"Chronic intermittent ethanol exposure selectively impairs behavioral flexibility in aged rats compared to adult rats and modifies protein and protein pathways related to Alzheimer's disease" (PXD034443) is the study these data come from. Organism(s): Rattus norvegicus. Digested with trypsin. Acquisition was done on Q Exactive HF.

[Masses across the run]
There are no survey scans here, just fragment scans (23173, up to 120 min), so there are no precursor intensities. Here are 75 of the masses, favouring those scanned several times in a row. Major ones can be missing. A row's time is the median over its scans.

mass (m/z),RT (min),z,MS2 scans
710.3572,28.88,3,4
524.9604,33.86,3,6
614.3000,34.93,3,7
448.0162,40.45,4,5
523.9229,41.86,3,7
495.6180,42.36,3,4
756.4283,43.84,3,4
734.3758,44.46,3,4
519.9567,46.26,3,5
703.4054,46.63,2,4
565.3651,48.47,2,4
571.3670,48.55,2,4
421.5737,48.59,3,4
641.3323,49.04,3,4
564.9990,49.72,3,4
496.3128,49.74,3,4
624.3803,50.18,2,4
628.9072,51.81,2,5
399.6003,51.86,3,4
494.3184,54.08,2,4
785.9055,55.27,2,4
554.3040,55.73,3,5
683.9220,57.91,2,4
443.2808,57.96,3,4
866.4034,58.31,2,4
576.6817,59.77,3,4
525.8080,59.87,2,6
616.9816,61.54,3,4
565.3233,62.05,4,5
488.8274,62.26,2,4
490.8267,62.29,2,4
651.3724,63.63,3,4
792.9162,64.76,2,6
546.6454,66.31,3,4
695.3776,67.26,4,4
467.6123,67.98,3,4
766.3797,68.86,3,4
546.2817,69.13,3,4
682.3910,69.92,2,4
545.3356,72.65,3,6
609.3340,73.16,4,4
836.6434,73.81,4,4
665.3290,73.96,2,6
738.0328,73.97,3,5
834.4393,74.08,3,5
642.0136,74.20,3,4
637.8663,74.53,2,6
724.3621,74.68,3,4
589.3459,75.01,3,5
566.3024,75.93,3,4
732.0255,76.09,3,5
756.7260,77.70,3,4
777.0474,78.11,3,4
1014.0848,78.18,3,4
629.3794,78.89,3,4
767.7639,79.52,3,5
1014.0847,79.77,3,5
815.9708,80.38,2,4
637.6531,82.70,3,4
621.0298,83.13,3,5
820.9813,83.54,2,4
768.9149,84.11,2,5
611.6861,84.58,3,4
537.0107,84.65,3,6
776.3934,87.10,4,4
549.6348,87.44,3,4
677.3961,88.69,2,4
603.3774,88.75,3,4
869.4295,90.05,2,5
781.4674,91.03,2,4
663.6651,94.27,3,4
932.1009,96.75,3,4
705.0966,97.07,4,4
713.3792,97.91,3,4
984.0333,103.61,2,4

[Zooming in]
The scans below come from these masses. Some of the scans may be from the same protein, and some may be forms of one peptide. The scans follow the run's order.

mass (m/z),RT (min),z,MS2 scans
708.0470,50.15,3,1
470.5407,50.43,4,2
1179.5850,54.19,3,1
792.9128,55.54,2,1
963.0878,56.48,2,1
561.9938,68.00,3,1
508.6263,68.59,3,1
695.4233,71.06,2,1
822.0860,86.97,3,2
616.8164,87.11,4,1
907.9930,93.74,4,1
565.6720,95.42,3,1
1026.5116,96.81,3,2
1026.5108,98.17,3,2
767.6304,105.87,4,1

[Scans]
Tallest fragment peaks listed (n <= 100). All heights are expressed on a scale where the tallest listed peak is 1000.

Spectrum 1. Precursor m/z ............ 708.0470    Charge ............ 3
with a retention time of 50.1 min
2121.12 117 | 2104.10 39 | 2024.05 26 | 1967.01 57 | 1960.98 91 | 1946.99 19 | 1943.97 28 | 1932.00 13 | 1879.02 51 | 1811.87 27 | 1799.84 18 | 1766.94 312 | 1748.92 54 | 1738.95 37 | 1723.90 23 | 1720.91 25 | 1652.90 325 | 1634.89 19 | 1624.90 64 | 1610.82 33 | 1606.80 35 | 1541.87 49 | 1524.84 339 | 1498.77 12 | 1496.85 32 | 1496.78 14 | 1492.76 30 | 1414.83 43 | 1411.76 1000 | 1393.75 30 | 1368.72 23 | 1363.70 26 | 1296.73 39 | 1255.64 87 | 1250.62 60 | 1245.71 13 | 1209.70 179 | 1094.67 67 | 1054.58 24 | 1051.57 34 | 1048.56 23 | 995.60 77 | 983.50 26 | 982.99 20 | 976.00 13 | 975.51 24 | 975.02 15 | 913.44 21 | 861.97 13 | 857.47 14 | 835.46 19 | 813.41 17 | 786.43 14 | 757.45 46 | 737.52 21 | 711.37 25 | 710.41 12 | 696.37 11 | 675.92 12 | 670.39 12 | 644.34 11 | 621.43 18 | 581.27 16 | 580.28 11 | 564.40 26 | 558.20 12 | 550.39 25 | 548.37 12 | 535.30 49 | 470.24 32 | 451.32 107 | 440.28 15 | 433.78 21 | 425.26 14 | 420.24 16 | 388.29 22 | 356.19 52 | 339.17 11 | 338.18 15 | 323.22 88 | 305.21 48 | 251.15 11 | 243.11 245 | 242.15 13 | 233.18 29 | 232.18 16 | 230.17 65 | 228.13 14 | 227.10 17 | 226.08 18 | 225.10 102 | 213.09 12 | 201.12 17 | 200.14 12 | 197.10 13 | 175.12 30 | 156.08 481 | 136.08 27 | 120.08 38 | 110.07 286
Ranking: {"[+304.2071]-K[+304.2071]EEVDSDIQNLSH": 0.99}
From: Huntingtin (Htt, P51111)
Assigned peaks: 110.07 (Imm-H); 156.08 (y1); 200.14 (NL-CO internal); 201.12 (LS internal); 225.10 (y2-H2O); 228.13 (NL internal); 242.15 (IQ internal); 243.11 (y2); 305.21 (intact tag); 338.18 (y3-H2O); 356.19 (y3); 433.78 (b2²⁺); 470.24 (y4); 580.28 (y5-H2O); 581.27 (y5-NH3); 711.37 (y6); 737.52 (b1); 913.44 (y8); 975.02 (b12-H2O²⁺); 975.51 (b12-NH3²⁺); 995.60 (b3); 1094.67 (b4); 1209.70 (b5); 1296.73 (b6); 1393.75 (b7-H2O); 1411.76 (b7); 1496.85 (a8); 1524.84 (b8); 1624.90 (a9); 1634.89 (b9-H2O); 1652.90 (b9); 1738.95 (a10); 1748.92 (b10-H2O); 1766.94 (b10)

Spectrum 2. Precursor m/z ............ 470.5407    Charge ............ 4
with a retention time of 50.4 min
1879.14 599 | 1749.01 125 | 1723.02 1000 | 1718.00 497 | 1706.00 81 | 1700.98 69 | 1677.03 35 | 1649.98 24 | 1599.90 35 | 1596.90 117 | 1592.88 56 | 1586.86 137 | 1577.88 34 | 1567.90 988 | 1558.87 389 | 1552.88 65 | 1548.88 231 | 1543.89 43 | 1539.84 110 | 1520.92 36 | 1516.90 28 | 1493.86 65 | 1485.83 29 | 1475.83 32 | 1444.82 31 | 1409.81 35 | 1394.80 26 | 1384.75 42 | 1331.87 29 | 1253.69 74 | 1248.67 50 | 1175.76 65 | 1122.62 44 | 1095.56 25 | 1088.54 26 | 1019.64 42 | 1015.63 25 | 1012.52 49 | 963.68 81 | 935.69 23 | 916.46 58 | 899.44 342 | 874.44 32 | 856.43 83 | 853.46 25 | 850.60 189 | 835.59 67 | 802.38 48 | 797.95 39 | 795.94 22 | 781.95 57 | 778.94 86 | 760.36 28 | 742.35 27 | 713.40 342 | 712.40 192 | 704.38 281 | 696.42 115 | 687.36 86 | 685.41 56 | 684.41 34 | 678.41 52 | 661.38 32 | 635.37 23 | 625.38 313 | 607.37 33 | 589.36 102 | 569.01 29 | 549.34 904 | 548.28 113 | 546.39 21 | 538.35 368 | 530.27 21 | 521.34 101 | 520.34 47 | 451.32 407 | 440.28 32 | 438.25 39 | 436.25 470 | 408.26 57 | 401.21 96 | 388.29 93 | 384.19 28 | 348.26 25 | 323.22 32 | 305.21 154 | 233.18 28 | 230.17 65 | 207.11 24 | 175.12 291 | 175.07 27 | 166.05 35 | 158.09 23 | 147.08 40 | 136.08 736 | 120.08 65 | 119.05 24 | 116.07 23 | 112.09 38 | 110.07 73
Ranking: {"[+304.2071]-IK[+304.2071]IPDRFPER": 0.99}
From: Potassium channel tetramerization domain containing 16 (Kctd16, A0ABK0M5I7)
Assigned peaks: 112.09 (Imm-R-NH3); 120.08 (Imm-F); 158.09 (y1-NH3); 175.12 (y1); 305.21 (intact tag); 384.19 (y3-NH3); 401.21 (y3); 530.27 (y4-H2O); 548.28 (y4); 569.01 (b9³⁺); 687.36 (y5-NH3); 704.38 (y5); 802.38 (y6-NH3); 850.60 (b2); 899.44 (y7-NH3); 916.46 (y7); 935.69 (a3); 963.68 (b3); 1012.52 (y8-NH3); 1175.76 (b5); 1331.87 (b6); 1444.82 (y9-NH3); 1879.14 (prec)

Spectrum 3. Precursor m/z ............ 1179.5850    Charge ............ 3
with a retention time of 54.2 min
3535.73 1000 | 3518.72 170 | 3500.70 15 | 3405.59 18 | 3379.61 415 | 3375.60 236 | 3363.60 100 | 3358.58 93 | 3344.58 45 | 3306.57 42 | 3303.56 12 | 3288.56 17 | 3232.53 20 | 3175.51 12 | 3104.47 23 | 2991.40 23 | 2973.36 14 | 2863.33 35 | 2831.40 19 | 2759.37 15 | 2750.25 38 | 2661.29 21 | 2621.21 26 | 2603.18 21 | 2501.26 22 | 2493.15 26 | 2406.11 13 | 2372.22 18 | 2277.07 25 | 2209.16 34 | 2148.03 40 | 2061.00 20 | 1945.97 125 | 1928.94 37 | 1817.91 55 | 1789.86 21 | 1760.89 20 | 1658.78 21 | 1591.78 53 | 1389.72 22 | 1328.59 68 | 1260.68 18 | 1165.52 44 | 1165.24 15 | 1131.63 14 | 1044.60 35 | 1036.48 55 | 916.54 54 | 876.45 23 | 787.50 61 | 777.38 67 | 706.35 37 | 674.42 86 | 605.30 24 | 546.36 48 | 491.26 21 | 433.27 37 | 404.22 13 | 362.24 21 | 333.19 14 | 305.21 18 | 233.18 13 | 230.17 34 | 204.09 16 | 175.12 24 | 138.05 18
Ranking: {"[+304.2071]-GALQIEQSEESDQGK[+304.2071]YEC[+57.0215]VATNSAGTR": 0.99}
From: protein-tyrosine-phosphatase (Ptprd, A0A8I6A6R5)
Assigned peaks: 175.12 (y1); 305.21 (intact tag); 333.19 (y3); 362.24 (b1); 404.22 (y4); 433.27 (b2); 491.26 (y5); 546.36 (b3); 605.30 (y6); 674.42 (b4); 706.35 (y7); 777.38 (y8); 787.50 (b5); 876.45 (y9); 916.54 (b6); 1036.48 (y10); 1044.60 (b7); 1131.63 (b8); 1165.52 (y11); 1260.68 (b9); 1328.59 (y12); 1389.72 (b10); 1591.78 (b12); 1760.89 (y13); 1817.91 (y14); 1928.94 (y15-NH3); 1945.97 (y15); 2061.00 (y16); 2148.03 (y17); 2209.16 (b15); 2277.07 (y18); 2372.22 (b16); 2406.11 (y19); 2493.15 (y20); 2501.26 (b17); 2603.18 (y21-H2O); 2621.21 (y21); 2661.29 (b18); 2750.25 (y22); 2831.40 (b20); 2863.33 (y23); 2973.36 (y24-H2O); 2991.40 (y24); 3104.47 (y25); 3175.51 (y26)

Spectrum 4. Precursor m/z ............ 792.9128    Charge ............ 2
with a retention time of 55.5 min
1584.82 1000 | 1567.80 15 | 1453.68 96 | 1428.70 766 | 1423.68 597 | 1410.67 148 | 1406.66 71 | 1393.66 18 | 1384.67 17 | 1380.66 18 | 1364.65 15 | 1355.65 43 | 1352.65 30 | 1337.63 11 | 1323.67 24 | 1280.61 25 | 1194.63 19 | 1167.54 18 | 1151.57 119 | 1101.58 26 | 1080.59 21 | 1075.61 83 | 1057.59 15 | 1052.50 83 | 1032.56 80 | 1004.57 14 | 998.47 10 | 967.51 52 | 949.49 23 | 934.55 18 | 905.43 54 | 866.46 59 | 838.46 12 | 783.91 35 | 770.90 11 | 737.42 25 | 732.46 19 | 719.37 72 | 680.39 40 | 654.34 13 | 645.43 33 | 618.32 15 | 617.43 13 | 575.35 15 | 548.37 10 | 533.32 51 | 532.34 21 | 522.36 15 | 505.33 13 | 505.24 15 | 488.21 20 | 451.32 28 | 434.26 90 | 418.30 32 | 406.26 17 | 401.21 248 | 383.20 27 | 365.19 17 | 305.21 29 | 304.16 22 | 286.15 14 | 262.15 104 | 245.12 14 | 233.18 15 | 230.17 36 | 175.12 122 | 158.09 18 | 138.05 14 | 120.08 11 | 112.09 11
Ranking: {"[+304.2071]-EVFGETLNESR": 0.99}
From: Potassium channel tetramerization domain containing 16 (Kctd16, A0ABK0M5I7)
Assigned peaks: 112.09 (Imm-R-NH3); 120.08 (Imm-F); 158.09 (y1-NH3); 175.12 (y1); 245.12 (y2-NH3); 262.15 (y2); 305.21 (intact tag); 406.26 (a1); 434.26 (b1); 488.21 (y4-NH3); 505.24 (y4); 505.33 (a2); 533.32 (b2); 618.32 (y5); 680.39 (b3); 719.37 (y6); 737.42 (b4); 783.91 (prec-H2O²⁺); 838.46 (a5); 866.46 (b5); 905.43 (y8); 949.49 (b6-H2O); 967.51 (b6); 1052.50 (y9); 1080.59 (b7); 1151.57 (y10); 1194.63 (b8); 1323.67 (b9); 1584.82 (prec)

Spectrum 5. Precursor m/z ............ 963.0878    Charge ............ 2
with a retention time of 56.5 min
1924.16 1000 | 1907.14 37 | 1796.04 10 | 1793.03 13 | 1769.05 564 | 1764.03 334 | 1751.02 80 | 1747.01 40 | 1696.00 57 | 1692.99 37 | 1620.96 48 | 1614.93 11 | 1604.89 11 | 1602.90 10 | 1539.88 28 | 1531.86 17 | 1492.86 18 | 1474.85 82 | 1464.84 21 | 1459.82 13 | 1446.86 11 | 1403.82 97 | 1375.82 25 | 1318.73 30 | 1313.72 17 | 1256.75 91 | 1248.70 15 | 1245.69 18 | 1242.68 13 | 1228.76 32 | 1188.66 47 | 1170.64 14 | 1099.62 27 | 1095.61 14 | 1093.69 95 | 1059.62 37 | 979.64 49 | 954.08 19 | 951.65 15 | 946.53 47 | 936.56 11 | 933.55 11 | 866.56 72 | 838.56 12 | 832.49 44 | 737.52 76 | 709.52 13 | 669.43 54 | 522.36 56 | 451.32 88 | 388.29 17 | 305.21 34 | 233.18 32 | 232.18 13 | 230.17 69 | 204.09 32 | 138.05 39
Ranking: {"[+304.2071]-K[+304.2071]ELNYFAK[+304.2071]": 0.99}
From: Phosphoglycerate kinase 1 (Pgk1, P16617)
Assigned peaks: 305.21 (intact tag); 451.32 (y1); 522.36 (y2); 669.43 (y3); 709.52 (a1); 737.52 (b1); 832.49 (y4); 838.56 (a2); 866.56 (b2); 946.53 (y5); 951.65 (a3); 954.08 (prec-H2O²⁺); 979.64 (b3); 1059.62 (y6); 1093.69 (b4); 1170.64 (y7-H2O); 1188.66 (y7); 1228.76 (a5); 1256.75 (b5); 1375.82 (a6); 1403.82 (b6); 1446.86 (a7); 1474.85 (b7)

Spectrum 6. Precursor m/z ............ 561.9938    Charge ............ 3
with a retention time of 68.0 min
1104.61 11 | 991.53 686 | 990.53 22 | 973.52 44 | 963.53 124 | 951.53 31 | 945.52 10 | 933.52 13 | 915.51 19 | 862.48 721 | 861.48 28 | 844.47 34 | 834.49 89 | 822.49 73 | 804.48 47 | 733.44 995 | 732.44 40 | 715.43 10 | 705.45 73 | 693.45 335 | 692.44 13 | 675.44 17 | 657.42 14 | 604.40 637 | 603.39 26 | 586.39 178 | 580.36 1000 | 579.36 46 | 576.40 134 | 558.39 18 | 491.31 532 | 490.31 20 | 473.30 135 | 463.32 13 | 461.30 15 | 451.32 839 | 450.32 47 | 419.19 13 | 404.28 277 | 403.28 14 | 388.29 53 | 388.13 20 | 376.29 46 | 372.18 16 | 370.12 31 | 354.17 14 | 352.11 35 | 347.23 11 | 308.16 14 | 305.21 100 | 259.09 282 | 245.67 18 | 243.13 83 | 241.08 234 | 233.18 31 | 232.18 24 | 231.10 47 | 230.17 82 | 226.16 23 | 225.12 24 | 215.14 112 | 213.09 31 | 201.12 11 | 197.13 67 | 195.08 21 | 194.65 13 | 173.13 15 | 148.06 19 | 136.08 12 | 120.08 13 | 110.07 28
Ranking: {"[+304.2071]-VSIEEELEK[+304.2071]": 0.99}
From: Potassium channel tetramerization domain containing 16 (Kctd16, A0ABK0M5I7)
Assigned peaks: 173.13 (SI-CO internal); 201.12 (SI internal); 215.14 (IE-CO internal); 225.12 (IE-H2O internal); 226.16 (y1²⁺); 231.10 (EE-CO internal); 241.08 (EE-H2O internal); 243.13 (IE internal); 259.09 (EE internal); 305.21 (intact tag); 347.23 (y3²⁺); 354.17 (IEE-H2O internal); 370.12 (EEE-H2O internal); 372.18 (IEE internal); 376.29 (a1); 388.13 (EEE internal); 404.28 (b1); 451.32 (y1); 463.32 (a2); 473.30 (b2-H2O); 491.31 (b2); 576.40 (a3); 580.36 (y2); 586.39 (b3-H2O); 604.40 (b3); 675.44 (y3-H2O); 693.45 (y3); 705.45 (a4); 715.43 (b4-H2O); 733.44 (b4); 804.48 (y4-H2O); 822.49 (y4); 834.49 (a5); 844.47 (b5-H2O); 862.48 (b5); 933.52 (y5-H2O); 951.53 (y5); 963.53 (a6); 973.52 (b6-H2O); 991.53 (b6); 1104.61 (b7)

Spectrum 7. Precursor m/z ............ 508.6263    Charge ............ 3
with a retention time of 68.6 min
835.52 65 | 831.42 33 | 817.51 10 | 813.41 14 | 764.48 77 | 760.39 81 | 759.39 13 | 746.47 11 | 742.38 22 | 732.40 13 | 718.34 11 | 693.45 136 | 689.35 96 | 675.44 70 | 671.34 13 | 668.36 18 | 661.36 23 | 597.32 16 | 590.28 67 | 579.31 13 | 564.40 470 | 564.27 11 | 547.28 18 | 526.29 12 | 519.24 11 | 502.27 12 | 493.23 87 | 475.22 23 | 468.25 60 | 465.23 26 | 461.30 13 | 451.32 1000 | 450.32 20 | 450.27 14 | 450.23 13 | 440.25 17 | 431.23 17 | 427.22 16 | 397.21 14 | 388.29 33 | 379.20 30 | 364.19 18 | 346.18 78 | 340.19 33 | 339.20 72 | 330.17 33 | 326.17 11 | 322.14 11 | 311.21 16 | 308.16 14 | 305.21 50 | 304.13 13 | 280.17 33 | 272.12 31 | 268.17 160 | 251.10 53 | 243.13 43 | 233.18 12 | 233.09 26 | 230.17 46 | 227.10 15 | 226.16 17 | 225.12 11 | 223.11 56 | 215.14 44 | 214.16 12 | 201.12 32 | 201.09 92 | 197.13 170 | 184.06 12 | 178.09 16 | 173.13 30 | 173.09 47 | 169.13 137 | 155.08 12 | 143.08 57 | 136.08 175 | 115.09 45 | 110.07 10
Ranking: {"YSLEPVAAELK[+304.2071]": 0.99}
From: Phosphoglycerate kinase 1 (Pgk1, P16617)
Assigned peaks: 115.09 (AA-CO internal); 136.08 (Imm-Y); 143.08 (AA internal); 169.13 (PV-CO internal); 173.09 (AE-CO internal); 173.13 (SL-CO internal); 197.13 (PV internal); 201.09 (AE internal); 201.12 (SL internal); 215.14 (LE-CO internal); 223.11 (a2); 225.12 (LE-H2O internal); 226.16 (y1²⁺); 227.10 (EP internal); 233.09 (b2-H2O); 243.13 (LE internal); 251.10 (b2); 268.17 (PVA internal); 272.12 (AAE internal); 305.21 (intact tag); 308.16 (EPV-H2O internal); 326.17 (EPV internal); 330.17 (SLE internal); 339.20 (PVAA internal); 340.19 (LEP internal); 346.18 (b3-H2O); 364.19 (b3); 397.21 (EPVA internal); 427.22 (SLEP internal); 451.32 (y1); 465.23 (a4); 468.25 (PVAAE internal); 475.22 (b4-H2O); 493.23 (b4); 564.40 (y2); 590.28 (b5); 661.36 (a6); 671.34 (b6-H2O); 675.44 (y3-H2O); 689.35 (b6); 693.45 (y3); 732.40 (a7); 742.38 (b7-H2O); 746.47 (y4-H2O); 760.39 (b7); 764.48 (y4); 813.41 (b8-H2O); 817.51 (y5-H2O); 831.42 (b8); 835.52 (y5)

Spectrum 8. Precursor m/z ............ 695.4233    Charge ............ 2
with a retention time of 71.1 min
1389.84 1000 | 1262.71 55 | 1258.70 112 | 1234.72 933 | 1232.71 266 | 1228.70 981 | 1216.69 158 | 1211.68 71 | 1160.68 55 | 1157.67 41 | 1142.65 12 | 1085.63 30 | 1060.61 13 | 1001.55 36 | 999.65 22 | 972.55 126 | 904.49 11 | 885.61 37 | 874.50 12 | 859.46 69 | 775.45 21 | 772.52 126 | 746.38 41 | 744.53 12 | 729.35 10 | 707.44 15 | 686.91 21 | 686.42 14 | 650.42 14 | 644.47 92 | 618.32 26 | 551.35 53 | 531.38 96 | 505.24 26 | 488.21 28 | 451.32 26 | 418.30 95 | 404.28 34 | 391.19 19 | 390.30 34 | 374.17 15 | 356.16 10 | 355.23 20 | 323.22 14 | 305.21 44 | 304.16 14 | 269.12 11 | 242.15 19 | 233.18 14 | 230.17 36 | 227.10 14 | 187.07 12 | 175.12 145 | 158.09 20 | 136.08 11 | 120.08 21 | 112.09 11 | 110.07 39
Ranking: {"[+304.2071]-LLLQINSER": 0.99}
From: Huntingtin (Htt, P51111)
Assigned peaks: 112.09 (Imm-R-NH3); 158.09 (y1-NH3); 175.12 (y1); 304.16 (y2); 305.21 (intact tag); 355.23 (LLQ internal); 374.17 (y3-NH3); 390.30 (a1); 391.19 (y3); 418.30 (b1); 488.21 (y4-NH3); 505.24 (y4); 531.38 (b2); 618.32 (y5); 644.47 (b3); 686.42 (prec-H2O²⁺); 686.91 (prec-NH3²⁺); 729.35 (y6-NH3); 744.53 (a4); 746.38 (y6); 772.52 (b4); 859.46 (y7); 885.61 (b5); 972.55 (y8); 999.65 (b6); 1389.84 (prec)

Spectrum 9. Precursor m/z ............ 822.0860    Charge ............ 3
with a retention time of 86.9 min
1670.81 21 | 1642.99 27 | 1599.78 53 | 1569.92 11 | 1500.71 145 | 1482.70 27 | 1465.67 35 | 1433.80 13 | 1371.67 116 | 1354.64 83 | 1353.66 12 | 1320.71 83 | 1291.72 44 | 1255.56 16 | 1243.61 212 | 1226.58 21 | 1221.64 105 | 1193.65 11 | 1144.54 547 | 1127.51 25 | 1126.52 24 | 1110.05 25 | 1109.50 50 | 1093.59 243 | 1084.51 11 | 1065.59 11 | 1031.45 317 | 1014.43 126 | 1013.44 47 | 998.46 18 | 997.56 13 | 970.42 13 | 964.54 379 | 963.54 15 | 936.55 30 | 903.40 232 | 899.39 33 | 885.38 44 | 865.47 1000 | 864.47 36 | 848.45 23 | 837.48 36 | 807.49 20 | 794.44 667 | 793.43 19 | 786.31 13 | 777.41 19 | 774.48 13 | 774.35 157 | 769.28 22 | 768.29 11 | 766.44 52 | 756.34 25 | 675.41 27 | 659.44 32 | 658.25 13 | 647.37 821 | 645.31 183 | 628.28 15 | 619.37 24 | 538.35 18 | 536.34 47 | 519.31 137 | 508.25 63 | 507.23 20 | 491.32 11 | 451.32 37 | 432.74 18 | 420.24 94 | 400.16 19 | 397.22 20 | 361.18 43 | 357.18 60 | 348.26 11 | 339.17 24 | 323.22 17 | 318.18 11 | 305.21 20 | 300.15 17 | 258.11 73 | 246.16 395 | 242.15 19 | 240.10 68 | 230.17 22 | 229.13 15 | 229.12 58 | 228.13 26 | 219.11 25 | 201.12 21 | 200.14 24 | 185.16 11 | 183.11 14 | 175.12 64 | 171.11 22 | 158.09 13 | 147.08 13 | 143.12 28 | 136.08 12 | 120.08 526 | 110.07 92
Ranking: {"[+304.2071]-DVQFAVEQVLQEEHFDAR": 0.99}
From: Acylamino-acid-releasing enzyme (Apeh, P13676)
Assigned peaks: 110.07 (Imm-H); 120.08 (Imm-F); 143.12 (AV-CO internal); 158.09 (y1-NH3); 171.11 (AV internal); 175.12 (y1); 200.14 (VQ-CO internal); 201.12 (VE-CO internal); 219.11 (FA internal); 228.13 (VQ internal); 229.12 (VE internal); 229.13 (y2-NH3); 240.10 (EQ-H2O internal); 242.15 (LQ internal); 246.16 (y2); 258.11 (EQ internal); 300.15 (AVE internal); 305.21 (intact tag); 318.18 (FAV internal); 339.17 (VEQ-H2O internal); 357.18 (VEQ internal); 361.18 (y3); 400.16 (HFD internal); 420.24 (b1); 491.32 (a2); 507.23 (y8-H2O²⁺); 508.25 (y4); 519.31 (b2); 619.37 (a3); 628.28 (y5-NH3); 645.31 (y5); 647.37 (b3); 756.34 (y6-H2O); 766.44 (a4); 774.35 (y6); 777.41 (b4-NH3); 794.44 (b4); 837.48 (a5); 848.45 (b5-NH3); 865.47 (b5); 885.38 (y7-H2O); 903.40 (y7); 936.55 (a6); 964.54 (b6); 1013.44 (y8-H2O); 1014.43 (y8-NH3); 1031.45 (y8); 1065.59 (a7); 1093.59 (b7); 1110.05 (b16²⁺); 1126.52 (y9-H2O); 1127.51 (y9-NH3); 1144.54 (y9); 1193.65 (a8); 1221.64 (b8); 1226.58 (y10-NH3); 1243.61 (y10); 1320.71 (b9); 1353.66 (y11-H2O); 1354.64 (y11-NH3); 1371.67 (y11); 1433.80 (b10); 1482.70 (y12-H2O); 1500.71 (y12); 1599.78 (y13); 1670.81 (y14)

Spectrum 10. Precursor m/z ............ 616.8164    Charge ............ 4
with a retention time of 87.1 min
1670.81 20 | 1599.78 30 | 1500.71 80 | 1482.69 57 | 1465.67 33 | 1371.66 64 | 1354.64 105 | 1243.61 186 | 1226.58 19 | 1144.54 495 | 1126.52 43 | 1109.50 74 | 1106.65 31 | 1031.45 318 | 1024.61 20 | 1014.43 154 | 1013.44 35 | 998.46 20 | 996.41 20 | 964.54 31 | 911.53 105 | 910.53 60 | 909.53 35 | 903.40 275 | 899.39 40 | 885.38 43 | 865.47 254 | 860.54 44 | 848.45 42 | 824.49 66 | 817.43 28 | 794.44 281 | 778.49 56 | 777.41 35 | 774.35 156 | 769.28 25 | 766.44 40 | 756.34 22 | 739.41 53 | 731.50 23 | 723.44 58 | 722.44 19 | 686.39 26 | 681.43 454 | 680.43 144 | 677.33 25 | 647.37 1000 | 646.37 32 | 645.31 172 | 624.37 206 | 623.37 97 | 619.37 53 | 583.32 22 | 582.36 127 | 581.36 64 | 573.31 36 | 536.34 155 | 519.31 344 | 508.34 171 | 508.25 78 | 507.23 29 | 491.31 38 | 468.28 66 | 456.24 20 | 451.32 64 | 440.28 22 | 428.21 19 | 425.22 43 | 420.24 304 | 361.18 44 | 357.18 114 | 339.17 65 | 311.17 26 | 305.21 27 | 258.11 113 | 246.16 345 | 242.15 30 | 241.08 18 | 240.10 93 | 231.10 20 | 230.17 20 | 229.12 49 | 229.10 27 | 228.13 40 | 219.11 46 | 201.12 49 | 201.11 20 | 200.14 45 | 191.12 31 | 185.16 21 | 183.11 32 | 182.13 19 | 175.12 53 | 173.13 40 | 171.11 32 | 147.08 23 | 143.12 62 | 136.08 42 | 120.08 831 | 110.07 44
The same neutral mass as scan 9, in a different charge state and at about the same time. Recurring here: that scan's y7, y8, y9, y10, y11, y12, y13 and y14.
Ranking: {"[+304.2071]-DVQFAVEQVLQEEHFDAR": 0.99}
From: Acylamino-acid-releasing enzyme (Apeh, P13676)
Assigned peaks: 110.07 (Imm-H); 120.08 (Imm-F); 143.12 (AV-CO internal); 171.11 (AV internal); 175.12 (y1); 191.12 (FA-CO internal); 200.14 (VQ-CO internal); 201.12 (VE-CO internal); 219.11 (FA internal); 228.13 (VQ internal); 229.12 (VE internal); 240.10 (EQ-H2O internal); 242.15 (LQ internal); 246.16 (y2); 258.11 (EQ internal); 305.21 (intact tag); 339.17 (VEQ-H2O internal); 357.18 (VEQ internal); 361.18 (y3); 420.24 (b1); 428.21 (AVEQ internal); 456.24 (VEQV internal); 491.31 (a2); 507.23 (y8-H2O²⁺); 508.25 (y4); 519.31 (b2); 619.37 (a3); 645.31 (y5); 647.37 (b3); 677.33 (y11-H2O²⁺); 756.34 (y6-H2O); 766.44 (a4); 774.35 (y6); 777.41 (b4-NH3); 794.44 (b4); 848.45 (b5-NH3); 865.47 (b5); 885.38 (y7-H2O); 903.40 (y7); 964.54 (b6); 1013.44 (y8-H2O); 1014.43 (y8-NH3); 1031.45 (y8); 1126.52 (y9-H2O); 1144.54 (y9); 1226.58 (y10-NH3); 1243.61 (y10); 1354.64 (y11-NH3); 1371.66 (y11); 1482.69 (y12-H2O); 1500.71 (y12); 1599.78 (y13); 1670.81 (y14)

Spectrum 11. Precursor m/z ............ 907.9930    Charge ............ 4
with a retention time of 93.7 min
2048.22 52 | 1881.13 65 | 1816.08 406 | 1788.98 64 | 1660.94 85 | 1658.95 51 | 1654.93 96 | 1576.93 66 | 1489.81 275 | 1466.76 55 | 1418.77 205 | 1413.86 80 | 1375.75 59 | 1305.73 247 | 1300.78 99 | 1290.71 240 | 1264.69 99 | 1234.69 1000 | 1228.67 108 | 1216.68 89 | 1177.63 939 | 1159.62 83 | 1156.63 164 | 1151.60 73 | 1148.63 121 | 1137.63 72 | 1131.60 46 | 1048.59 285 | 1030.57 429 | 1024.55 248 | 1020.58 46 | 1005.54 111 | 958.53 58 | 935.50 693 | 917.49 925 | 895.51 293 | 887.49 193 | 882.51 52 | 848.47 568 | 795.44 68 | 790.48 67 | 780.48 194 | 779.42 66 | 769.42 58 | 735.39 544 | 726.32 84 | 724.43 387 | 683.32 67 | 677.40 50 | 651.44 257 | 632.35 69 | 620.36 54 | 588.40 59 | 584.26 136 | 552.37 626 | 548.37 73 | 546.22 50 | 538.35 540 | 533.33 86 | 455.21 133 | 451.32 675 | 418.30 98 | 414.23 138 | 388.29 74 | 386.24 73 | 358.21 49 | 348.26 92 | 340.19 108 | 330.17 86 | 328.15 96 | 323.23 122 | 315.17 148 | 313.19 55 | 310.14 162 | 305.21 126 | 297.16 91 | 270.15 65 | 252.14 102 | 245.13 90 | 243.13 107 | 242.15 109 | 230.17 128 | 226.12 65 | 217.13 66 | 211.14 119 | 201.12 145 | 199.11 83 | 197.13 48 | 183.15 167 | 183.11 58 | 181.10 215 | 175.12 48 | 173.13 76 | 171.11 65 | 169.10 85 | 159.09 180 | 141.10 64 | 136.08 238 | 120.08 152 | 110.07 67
Ranking: {"VTNVVQQLPAVHQVFQPFLPTEPTAYWSK[+304.2071]": 0.90}
From: Huntingtin (Htt, P51111)
Assigned peaks: 110.07 (Imm-H); 120.08 (Imm-F); 136.08 (Imm-Y); 159.09 (Imm-W); 173.13 (a2); 183.11 (b2-H2O); 201.12 (b2); 252.14 (PTA-H2O internal); 270.15 (PTA internal); 297.16 (b3-H2O); 305.21 (intact tag); 310.14 (PTE-H2O internal); 313.19 (NVV internal); 315.17 (b3); 328.15 (PTE internal); 358.21 (PFL internal); 386.24 (a4); 414.23 (b4); 451.32 (y1); 538.35 (y2); 632.35 (PAVHQV internal); 724.43 (y3); 769.42 (b7); 882.51 (b8); 887.49 (y4); 958.53 (y5); 1156.63 (y7); 1466.76 (y10-NH3); 1788.98 (b16)

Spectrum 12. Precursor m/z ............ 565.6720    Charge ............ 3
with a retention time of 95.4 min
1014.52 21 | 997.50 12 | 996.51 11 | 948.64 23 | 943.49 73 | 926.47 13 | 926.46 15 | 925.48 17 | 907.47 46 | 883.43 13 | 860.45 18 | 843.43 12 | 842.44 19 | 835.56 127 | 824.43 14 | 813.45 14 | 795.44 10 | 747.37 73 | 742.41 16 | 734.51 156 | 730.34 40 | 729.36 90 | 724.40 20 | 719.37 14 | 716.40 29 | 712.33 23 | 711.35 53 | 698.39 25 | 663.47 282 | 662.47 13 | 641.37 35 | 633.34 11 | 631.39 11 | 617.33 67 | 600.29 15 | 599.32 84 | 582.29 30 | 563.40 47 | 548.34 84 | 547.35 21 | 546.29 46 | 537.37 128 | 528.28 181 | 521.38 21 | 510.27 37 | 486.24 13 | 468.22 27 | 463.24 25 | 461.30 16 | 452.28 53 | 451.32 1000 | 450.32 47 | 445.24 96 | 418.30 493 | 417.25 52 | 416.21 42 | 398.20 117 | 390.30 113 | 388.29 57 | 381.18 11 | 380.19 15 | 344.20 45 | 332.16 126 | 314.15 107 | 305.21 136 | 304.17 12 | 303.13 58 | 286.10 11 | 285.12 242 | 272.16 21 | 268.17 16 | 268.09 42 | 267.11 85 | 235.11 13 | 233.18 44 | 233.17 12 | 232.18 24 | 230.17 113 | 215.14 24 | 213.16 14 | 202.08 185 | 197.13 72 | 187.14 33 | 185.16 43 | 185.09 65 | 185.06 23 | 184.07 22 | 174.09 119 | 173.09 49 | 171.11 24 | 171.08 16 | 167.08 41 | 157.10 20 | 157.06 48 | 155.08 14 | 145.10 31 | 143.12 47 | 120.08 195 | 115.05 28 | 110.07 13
Ranking: {"NSTLPSFLTAVLK[+304.2071]": 0.99}
From: Huntingtin (Htt, P51111)
Assigned peaks: 120.08 (Imm-F); 143.12 (AV-CO internal); 145.10 (TA-CO internal); 155.08 (TA-H2O internal); 157.10 (PS-CO internal); 167.08 (PS-H2O internal); 171.11 (AV internal); 173.09 (TA internal); 174.09 (a2); 184.07 (b2-H2O); 185.06 (b2-NH3); 185.09 (PS internal); 185.16 (VL-CO internal); 187.14 (TL-CO internal); 197.13 (TL-H2O internal); 202.08 (b2); 213.16 (VL internal); 215.14 (TL internal); 235.11 (SF internal); 272.16 (TAV internal); 285.12 (b3-H2O); 286.10 (b3-NH3); 303.13 (b3); 305.21 (intact tag); 314.15 (PSF-H2O internal); 332.16 (PSF internal); 398.20 (b4-H2O); 416.21 (b4); 445.24 (LPSF internal); 451.32 (y1); 546.29 (PSFLT internal); 582.29 (b6-H2O); 600.29 (b6); 617.33 (PSFLTA internal); 631.39 (y9-H2O²⁺); 663.47 (y3); 719.37 (a7); 729.36 (b7-H2O); 730.34 (b7-NH3); 734.51 (y4); 747.37 (b7); 835.56 (y5); 842.44 (b8-H2O); 843.43 (b8-NH3); 860.45 (b8); 943.49 (b9-H2O); 948.64 (y6); 1014.52 (b10-H2O)

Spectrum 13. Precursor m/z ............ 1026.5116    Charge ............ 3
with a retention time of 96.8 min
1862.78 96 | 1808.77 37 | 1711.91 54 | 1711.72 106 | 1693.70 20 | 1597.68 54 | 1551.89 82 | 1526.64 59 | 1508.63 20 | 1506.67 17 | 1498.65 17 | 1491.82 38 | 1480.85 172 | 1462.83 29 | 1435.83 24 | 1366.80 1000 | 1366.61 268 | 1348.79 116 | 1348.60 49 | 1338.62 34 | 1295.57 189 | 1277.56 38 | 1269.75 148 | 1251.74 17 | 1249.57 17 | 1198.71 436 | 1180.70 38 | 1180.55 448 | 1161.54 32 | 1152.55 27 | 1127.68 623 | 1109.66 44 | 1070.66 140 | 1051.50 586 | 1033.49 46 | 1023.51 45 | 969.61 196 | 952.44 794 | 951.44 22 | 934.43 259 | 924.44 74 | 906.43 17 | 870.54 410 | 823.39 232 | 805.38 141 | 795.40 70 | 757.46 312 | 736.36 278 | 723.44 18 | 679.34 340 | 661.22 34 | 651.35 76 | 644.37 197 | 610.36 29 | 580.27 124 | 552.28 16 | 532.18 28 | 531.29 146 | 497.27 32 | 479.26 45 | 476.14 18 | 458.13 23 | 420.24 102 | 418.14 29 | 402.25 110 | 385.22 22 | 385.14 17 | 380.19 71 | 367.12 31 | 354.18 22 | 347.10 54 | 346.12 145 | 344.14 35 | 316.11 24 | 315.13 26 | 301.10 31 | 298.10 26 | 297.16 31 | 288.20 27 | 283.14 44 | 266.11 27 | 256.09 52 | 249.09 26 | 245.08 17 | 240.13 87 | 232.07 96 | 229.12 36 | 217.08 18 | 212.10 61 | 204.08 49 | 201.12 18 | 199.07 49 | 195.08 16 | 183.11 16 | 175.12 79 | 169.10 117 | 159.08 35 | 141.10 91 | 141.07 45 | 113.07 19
Ranking: {"[+304.2071]-DC[+57.0215]VGSEVEN[+0.9840]AC[+57.0215]ANPAAGTVILLENLR": 0.99}
From: Phosphoglycerate kinase 1 (Pgk1, P16617)
Assigned peaks: 141.07 (GT-H2O internal); 141.10 (PA-CO internal); 159.08 (GT internal); 169.10 (PA internal); 175.12 (y1); 183.11 (TV-H2O internal); 199.07 (SE-H2O internal); 201.12 (TV internal); 204.08 (AC[+57.0215]-CO internal); 212.10 (NP internal); 217.08 (SE internal); 229.12 (EV internal); 232.07 (AC[+57.0215] internal); 240.13 (PAA internal); 245.08 (EN[+0.9840] internal); 283.14 (ANP internal); 288.20 (y2); 297.16 (PAAG internal); 298.10 (EN[+0.9840]A-H2O internal); 316.11 (EN[+0.9840]A internal); 344.14 (VEN[+0.9840] internal); 346.12 (C[+57.0215]AN internal); 347.10 (N[+0.9840]AC[+57.0215] internal); 354.18 (ANPA internal); 385.22 (y3-NH3); 402.25 (y3); 418.14 (N[+0.9840]AC[+57.0215]A internal); 420.24 (b1); 476.14 (EN[+0.9840]AC[+57.0215] internal); 497.27 (PAAGTV internal); 531.29 (y4); 552.28 (a2); 580.27 (b2); 644.37 (y5); 651.35 (a3); 679.34 (b3); 736.36 (b4); 757.46 (y6); 795.40 (a5); 805.38 (b5-H2O); 823.39 (b5); 870.54 (y7); 924.44 (a6); 934.43 (b6-H2O); 952.44 (b6); 969.61 (y8); 1023.51 (a7); 1033.49 (b7-H2O); 1051.50 (b7); 1070.66 (y9); 1109.66 (y10-H2O); 1127.68 (y10); 1152.55 (a8); 1180.55 (b8); 1180.70 (y11-H2O); 1198.71 (y11); 1251.74 (y12-H2O); 1269.75 (y12); 1277.56 (b9-H2O); 1295.57 (b9); 1338.62 (a10); 1348.60 (b10-H2O); 1348.79 (y13-H2O); 1366.61 (b10); 1366.80 (y13); 1462.83 (y14-H2O); 1480.85 (y14); 1498.65 (a11); 1508.63 (b11-H2O); 1526.64 (b11); 1551.89 (y15); 1597.68 (b12); 1693.70 (b13-H2O); 1711.72 (b13); 1711.91 (y16); 1808.77 (b14); 1862.78 (b15-NH3)

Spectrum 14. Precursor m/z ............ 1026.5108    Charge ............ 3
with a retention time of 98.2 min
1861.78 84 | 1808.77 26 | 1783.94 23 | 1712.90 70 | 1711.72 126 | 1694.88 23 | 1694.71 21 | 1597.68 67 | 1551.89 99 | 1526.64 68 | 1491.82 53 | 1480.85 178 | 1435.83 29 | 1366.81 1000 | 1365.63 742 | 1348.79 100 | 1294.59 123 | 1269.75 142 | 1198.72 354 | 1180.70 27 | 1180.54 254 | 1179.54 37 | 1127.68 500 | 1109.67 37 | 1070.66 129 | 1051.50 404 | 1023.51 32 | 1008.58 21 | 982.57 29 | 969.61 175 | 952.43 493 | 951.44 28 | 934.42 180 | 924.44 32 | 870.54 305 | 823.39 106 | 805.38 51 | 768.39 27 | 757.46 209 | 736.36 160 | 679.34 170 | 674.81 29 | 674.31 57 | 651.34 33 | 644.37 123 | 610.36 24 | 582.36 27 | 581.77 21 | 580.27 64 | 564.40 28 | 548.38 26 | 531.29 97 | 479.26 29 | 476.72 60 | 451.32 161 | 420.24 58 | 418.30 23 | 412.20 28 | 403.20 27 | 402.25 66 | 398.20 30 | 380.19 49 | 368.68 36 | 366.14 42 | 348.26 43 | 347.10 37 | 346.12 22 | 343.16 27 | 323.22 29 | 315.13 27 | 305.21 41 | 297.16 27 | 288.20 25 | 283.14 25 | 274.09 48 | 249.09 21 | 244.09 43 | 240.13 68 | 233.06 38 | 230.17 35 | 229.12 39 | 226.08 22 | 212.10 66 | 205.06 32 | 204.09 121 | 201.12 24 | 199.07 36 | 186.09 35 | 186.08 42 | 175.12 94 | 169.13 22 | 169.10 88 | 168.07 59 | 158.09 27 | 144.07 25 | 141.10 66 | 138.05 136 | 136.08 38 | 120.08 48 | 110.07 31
Ranking: no peptide assigned

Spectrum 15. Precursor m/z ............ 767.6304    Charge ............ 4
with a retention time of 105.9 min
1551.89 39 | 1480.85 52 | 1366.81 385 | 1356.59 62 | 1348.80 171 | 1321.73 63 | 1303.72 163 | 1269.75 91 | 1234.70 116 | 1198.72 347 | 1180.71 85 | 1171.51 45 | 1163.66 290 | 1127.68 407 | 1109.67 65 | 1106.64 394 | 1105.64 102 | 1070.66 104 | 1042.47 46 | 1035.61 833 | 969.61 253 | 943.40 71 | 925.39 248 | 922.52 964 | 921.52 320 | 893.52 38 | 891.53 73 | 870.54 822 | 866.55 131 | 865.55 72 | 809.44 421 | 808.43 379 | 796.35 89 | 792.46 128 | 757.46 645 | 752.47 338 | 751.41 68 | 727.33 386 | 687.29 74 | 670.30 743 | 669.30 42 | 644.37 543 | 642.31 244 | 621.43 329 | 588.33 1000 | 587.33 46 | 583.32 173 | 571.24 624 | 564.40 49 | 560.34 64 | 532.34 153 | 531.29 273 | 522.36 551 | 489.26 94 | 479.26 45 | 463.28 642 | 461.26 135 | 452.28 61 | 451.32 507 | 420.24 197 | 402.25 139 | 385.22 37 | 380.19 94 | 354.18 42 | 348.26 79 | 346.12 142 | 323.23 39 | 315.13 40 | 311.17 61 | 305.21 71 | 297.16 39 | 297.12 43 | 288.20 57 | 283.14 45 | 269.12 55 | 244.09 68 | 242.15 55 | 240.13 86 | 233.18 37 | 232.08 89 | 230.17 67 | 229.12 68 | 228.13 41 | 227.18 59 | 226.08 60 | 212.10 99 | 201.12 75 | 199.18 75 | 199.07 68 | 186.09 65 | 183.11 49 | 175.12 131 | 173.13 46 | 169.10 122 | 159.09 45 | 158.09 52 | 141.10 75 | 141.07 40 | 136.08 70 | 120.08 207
Against scan 13, the neutral mass is about 10.02 Da lighter. Shared peaks include scan 13's y8, y9, y10, y11, y12, y13, y14 and y15. Shifted by that mass: that scan's b10 to 1356.59.
Ranking: {"[+304.2071]-DC[+47.9847]VGSEVENAC[+57.0215]ANPAAGTVILLENLR": 0.90}
From: Phosphoglycerate kinase 1 (Pgk1, P16617)
Assigned peaks: 158.09 (y1-NH3); 175.12 (y1); 240.13 (PAA internal); 283.14 (ANP internal); 288.20 (y2); 297.12 (ENA-H2O internal); 297.16 (PAAG internal); 305.21 (intact tag); 315.13 (ENA internal); 346.12 (NAC[+57.0215] internal); 354.18 (ANPA internal); 385.22 (y3-NH3); 402.25 (y3); 420.24 (b1); 531.29 (y4); 571.24 (b2); 642.31 (a3); 644.37 (y5); 670.30 (b3); 727.33 (b4); 757.46 (y6); 796.35 (b5-H2O); 870.54 (y7); 925.39 (b6-H2O); 943.40 (b6); 969.61 (y8); 1042.47 (b7); 1070.66 (y9); 1109.67 (y10-H2O); 1127.68 (y10); 1171.51 (b8); 1180.71 (y11-H2O); 1198.72 (y11); 1269.75 (y12); 1348.80 (y13-H2O); 1356.59 (b10); 1366.81 (y13); 1480.85 (y14); 1551.89 (y15)

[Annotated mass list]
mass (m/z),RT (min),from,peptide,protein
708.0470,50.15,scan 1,[+304.2071]-K[+304.2071]EEVDSDIQNLSH,Htt
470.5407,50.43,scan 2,[+304.2071]-IK[+304.2071]IPDRFPER,Kctd16
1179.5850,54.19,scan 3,[+304.2071]-GALQIEQSEESDQGK[+304.2071]YEC[+57.0215]VATNSAGTR,Ptprd
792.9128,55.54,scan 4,[+304.2071]-EVFGETLNESR,Kctd16
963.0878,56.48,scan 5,[+304.2071]-K[+304.2071]ELNYFAK[+304.2071],Pgk1
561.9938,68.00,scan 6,[+304.2071]-VSIEEELEK[+304.2071],Kctd16
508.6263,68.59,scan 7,YSLEPVAAELK[+304.2071],Pgk1
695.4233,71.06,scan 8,[+304.2071]-LLLQINSER,Htt
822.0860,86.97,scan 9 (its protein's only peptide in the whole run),[+304.2071]-DVQFAVEQVLQEEHFDAR,Apeh (rests on one peptide)
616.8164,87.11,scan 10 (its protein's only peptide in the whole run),[+304.2071]-DVQFAVEQVLQEEHFDAR,Apeh (rests on one peptide)
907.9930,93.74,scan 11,VTNVVQQLPAVHQVFQPFLPTEPTAYWSK[+304.2071],Htt
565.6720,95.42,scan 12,NSTLPSFLTAVLK[+304.2071],Htt
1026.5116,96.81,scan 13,[+304.2071]-DC[+57.0215]VGSEVEN[+0.9840]AC[+57.0215]ANPAAGTVILLENLR,Pgk1
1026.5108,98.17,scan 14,unknown,-
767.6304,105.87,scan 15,[+304.2071]-DC[+47.9847]VGSEVENAC[+57.0215]ANPAAGTVILLENLR,Pgk1

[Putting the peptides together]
- Scans 1, 8, 11 and 12: 4 peptides of Huntingtin (Htt, P51111). These scans cover residues 2146-2174, 2311-2323, 2349-2361 and 2565-2573 of its 3110 residues.
- Scans 2, 4 and 6: 3 peptides of Potassium channel tetramerization domain containing 16 (Kctd16, A0ABK0M5I7). These scans cover residues 203-213, 388-396 and 404-413 of its 427 residues.
- Scans 5, 7, 13 and 15: 3 peptides of Phosphoglycerate kinase 1 (Pgk1, P16617). These scans cover residues 76-86, 98-123 and 192-199 of its 417 residues.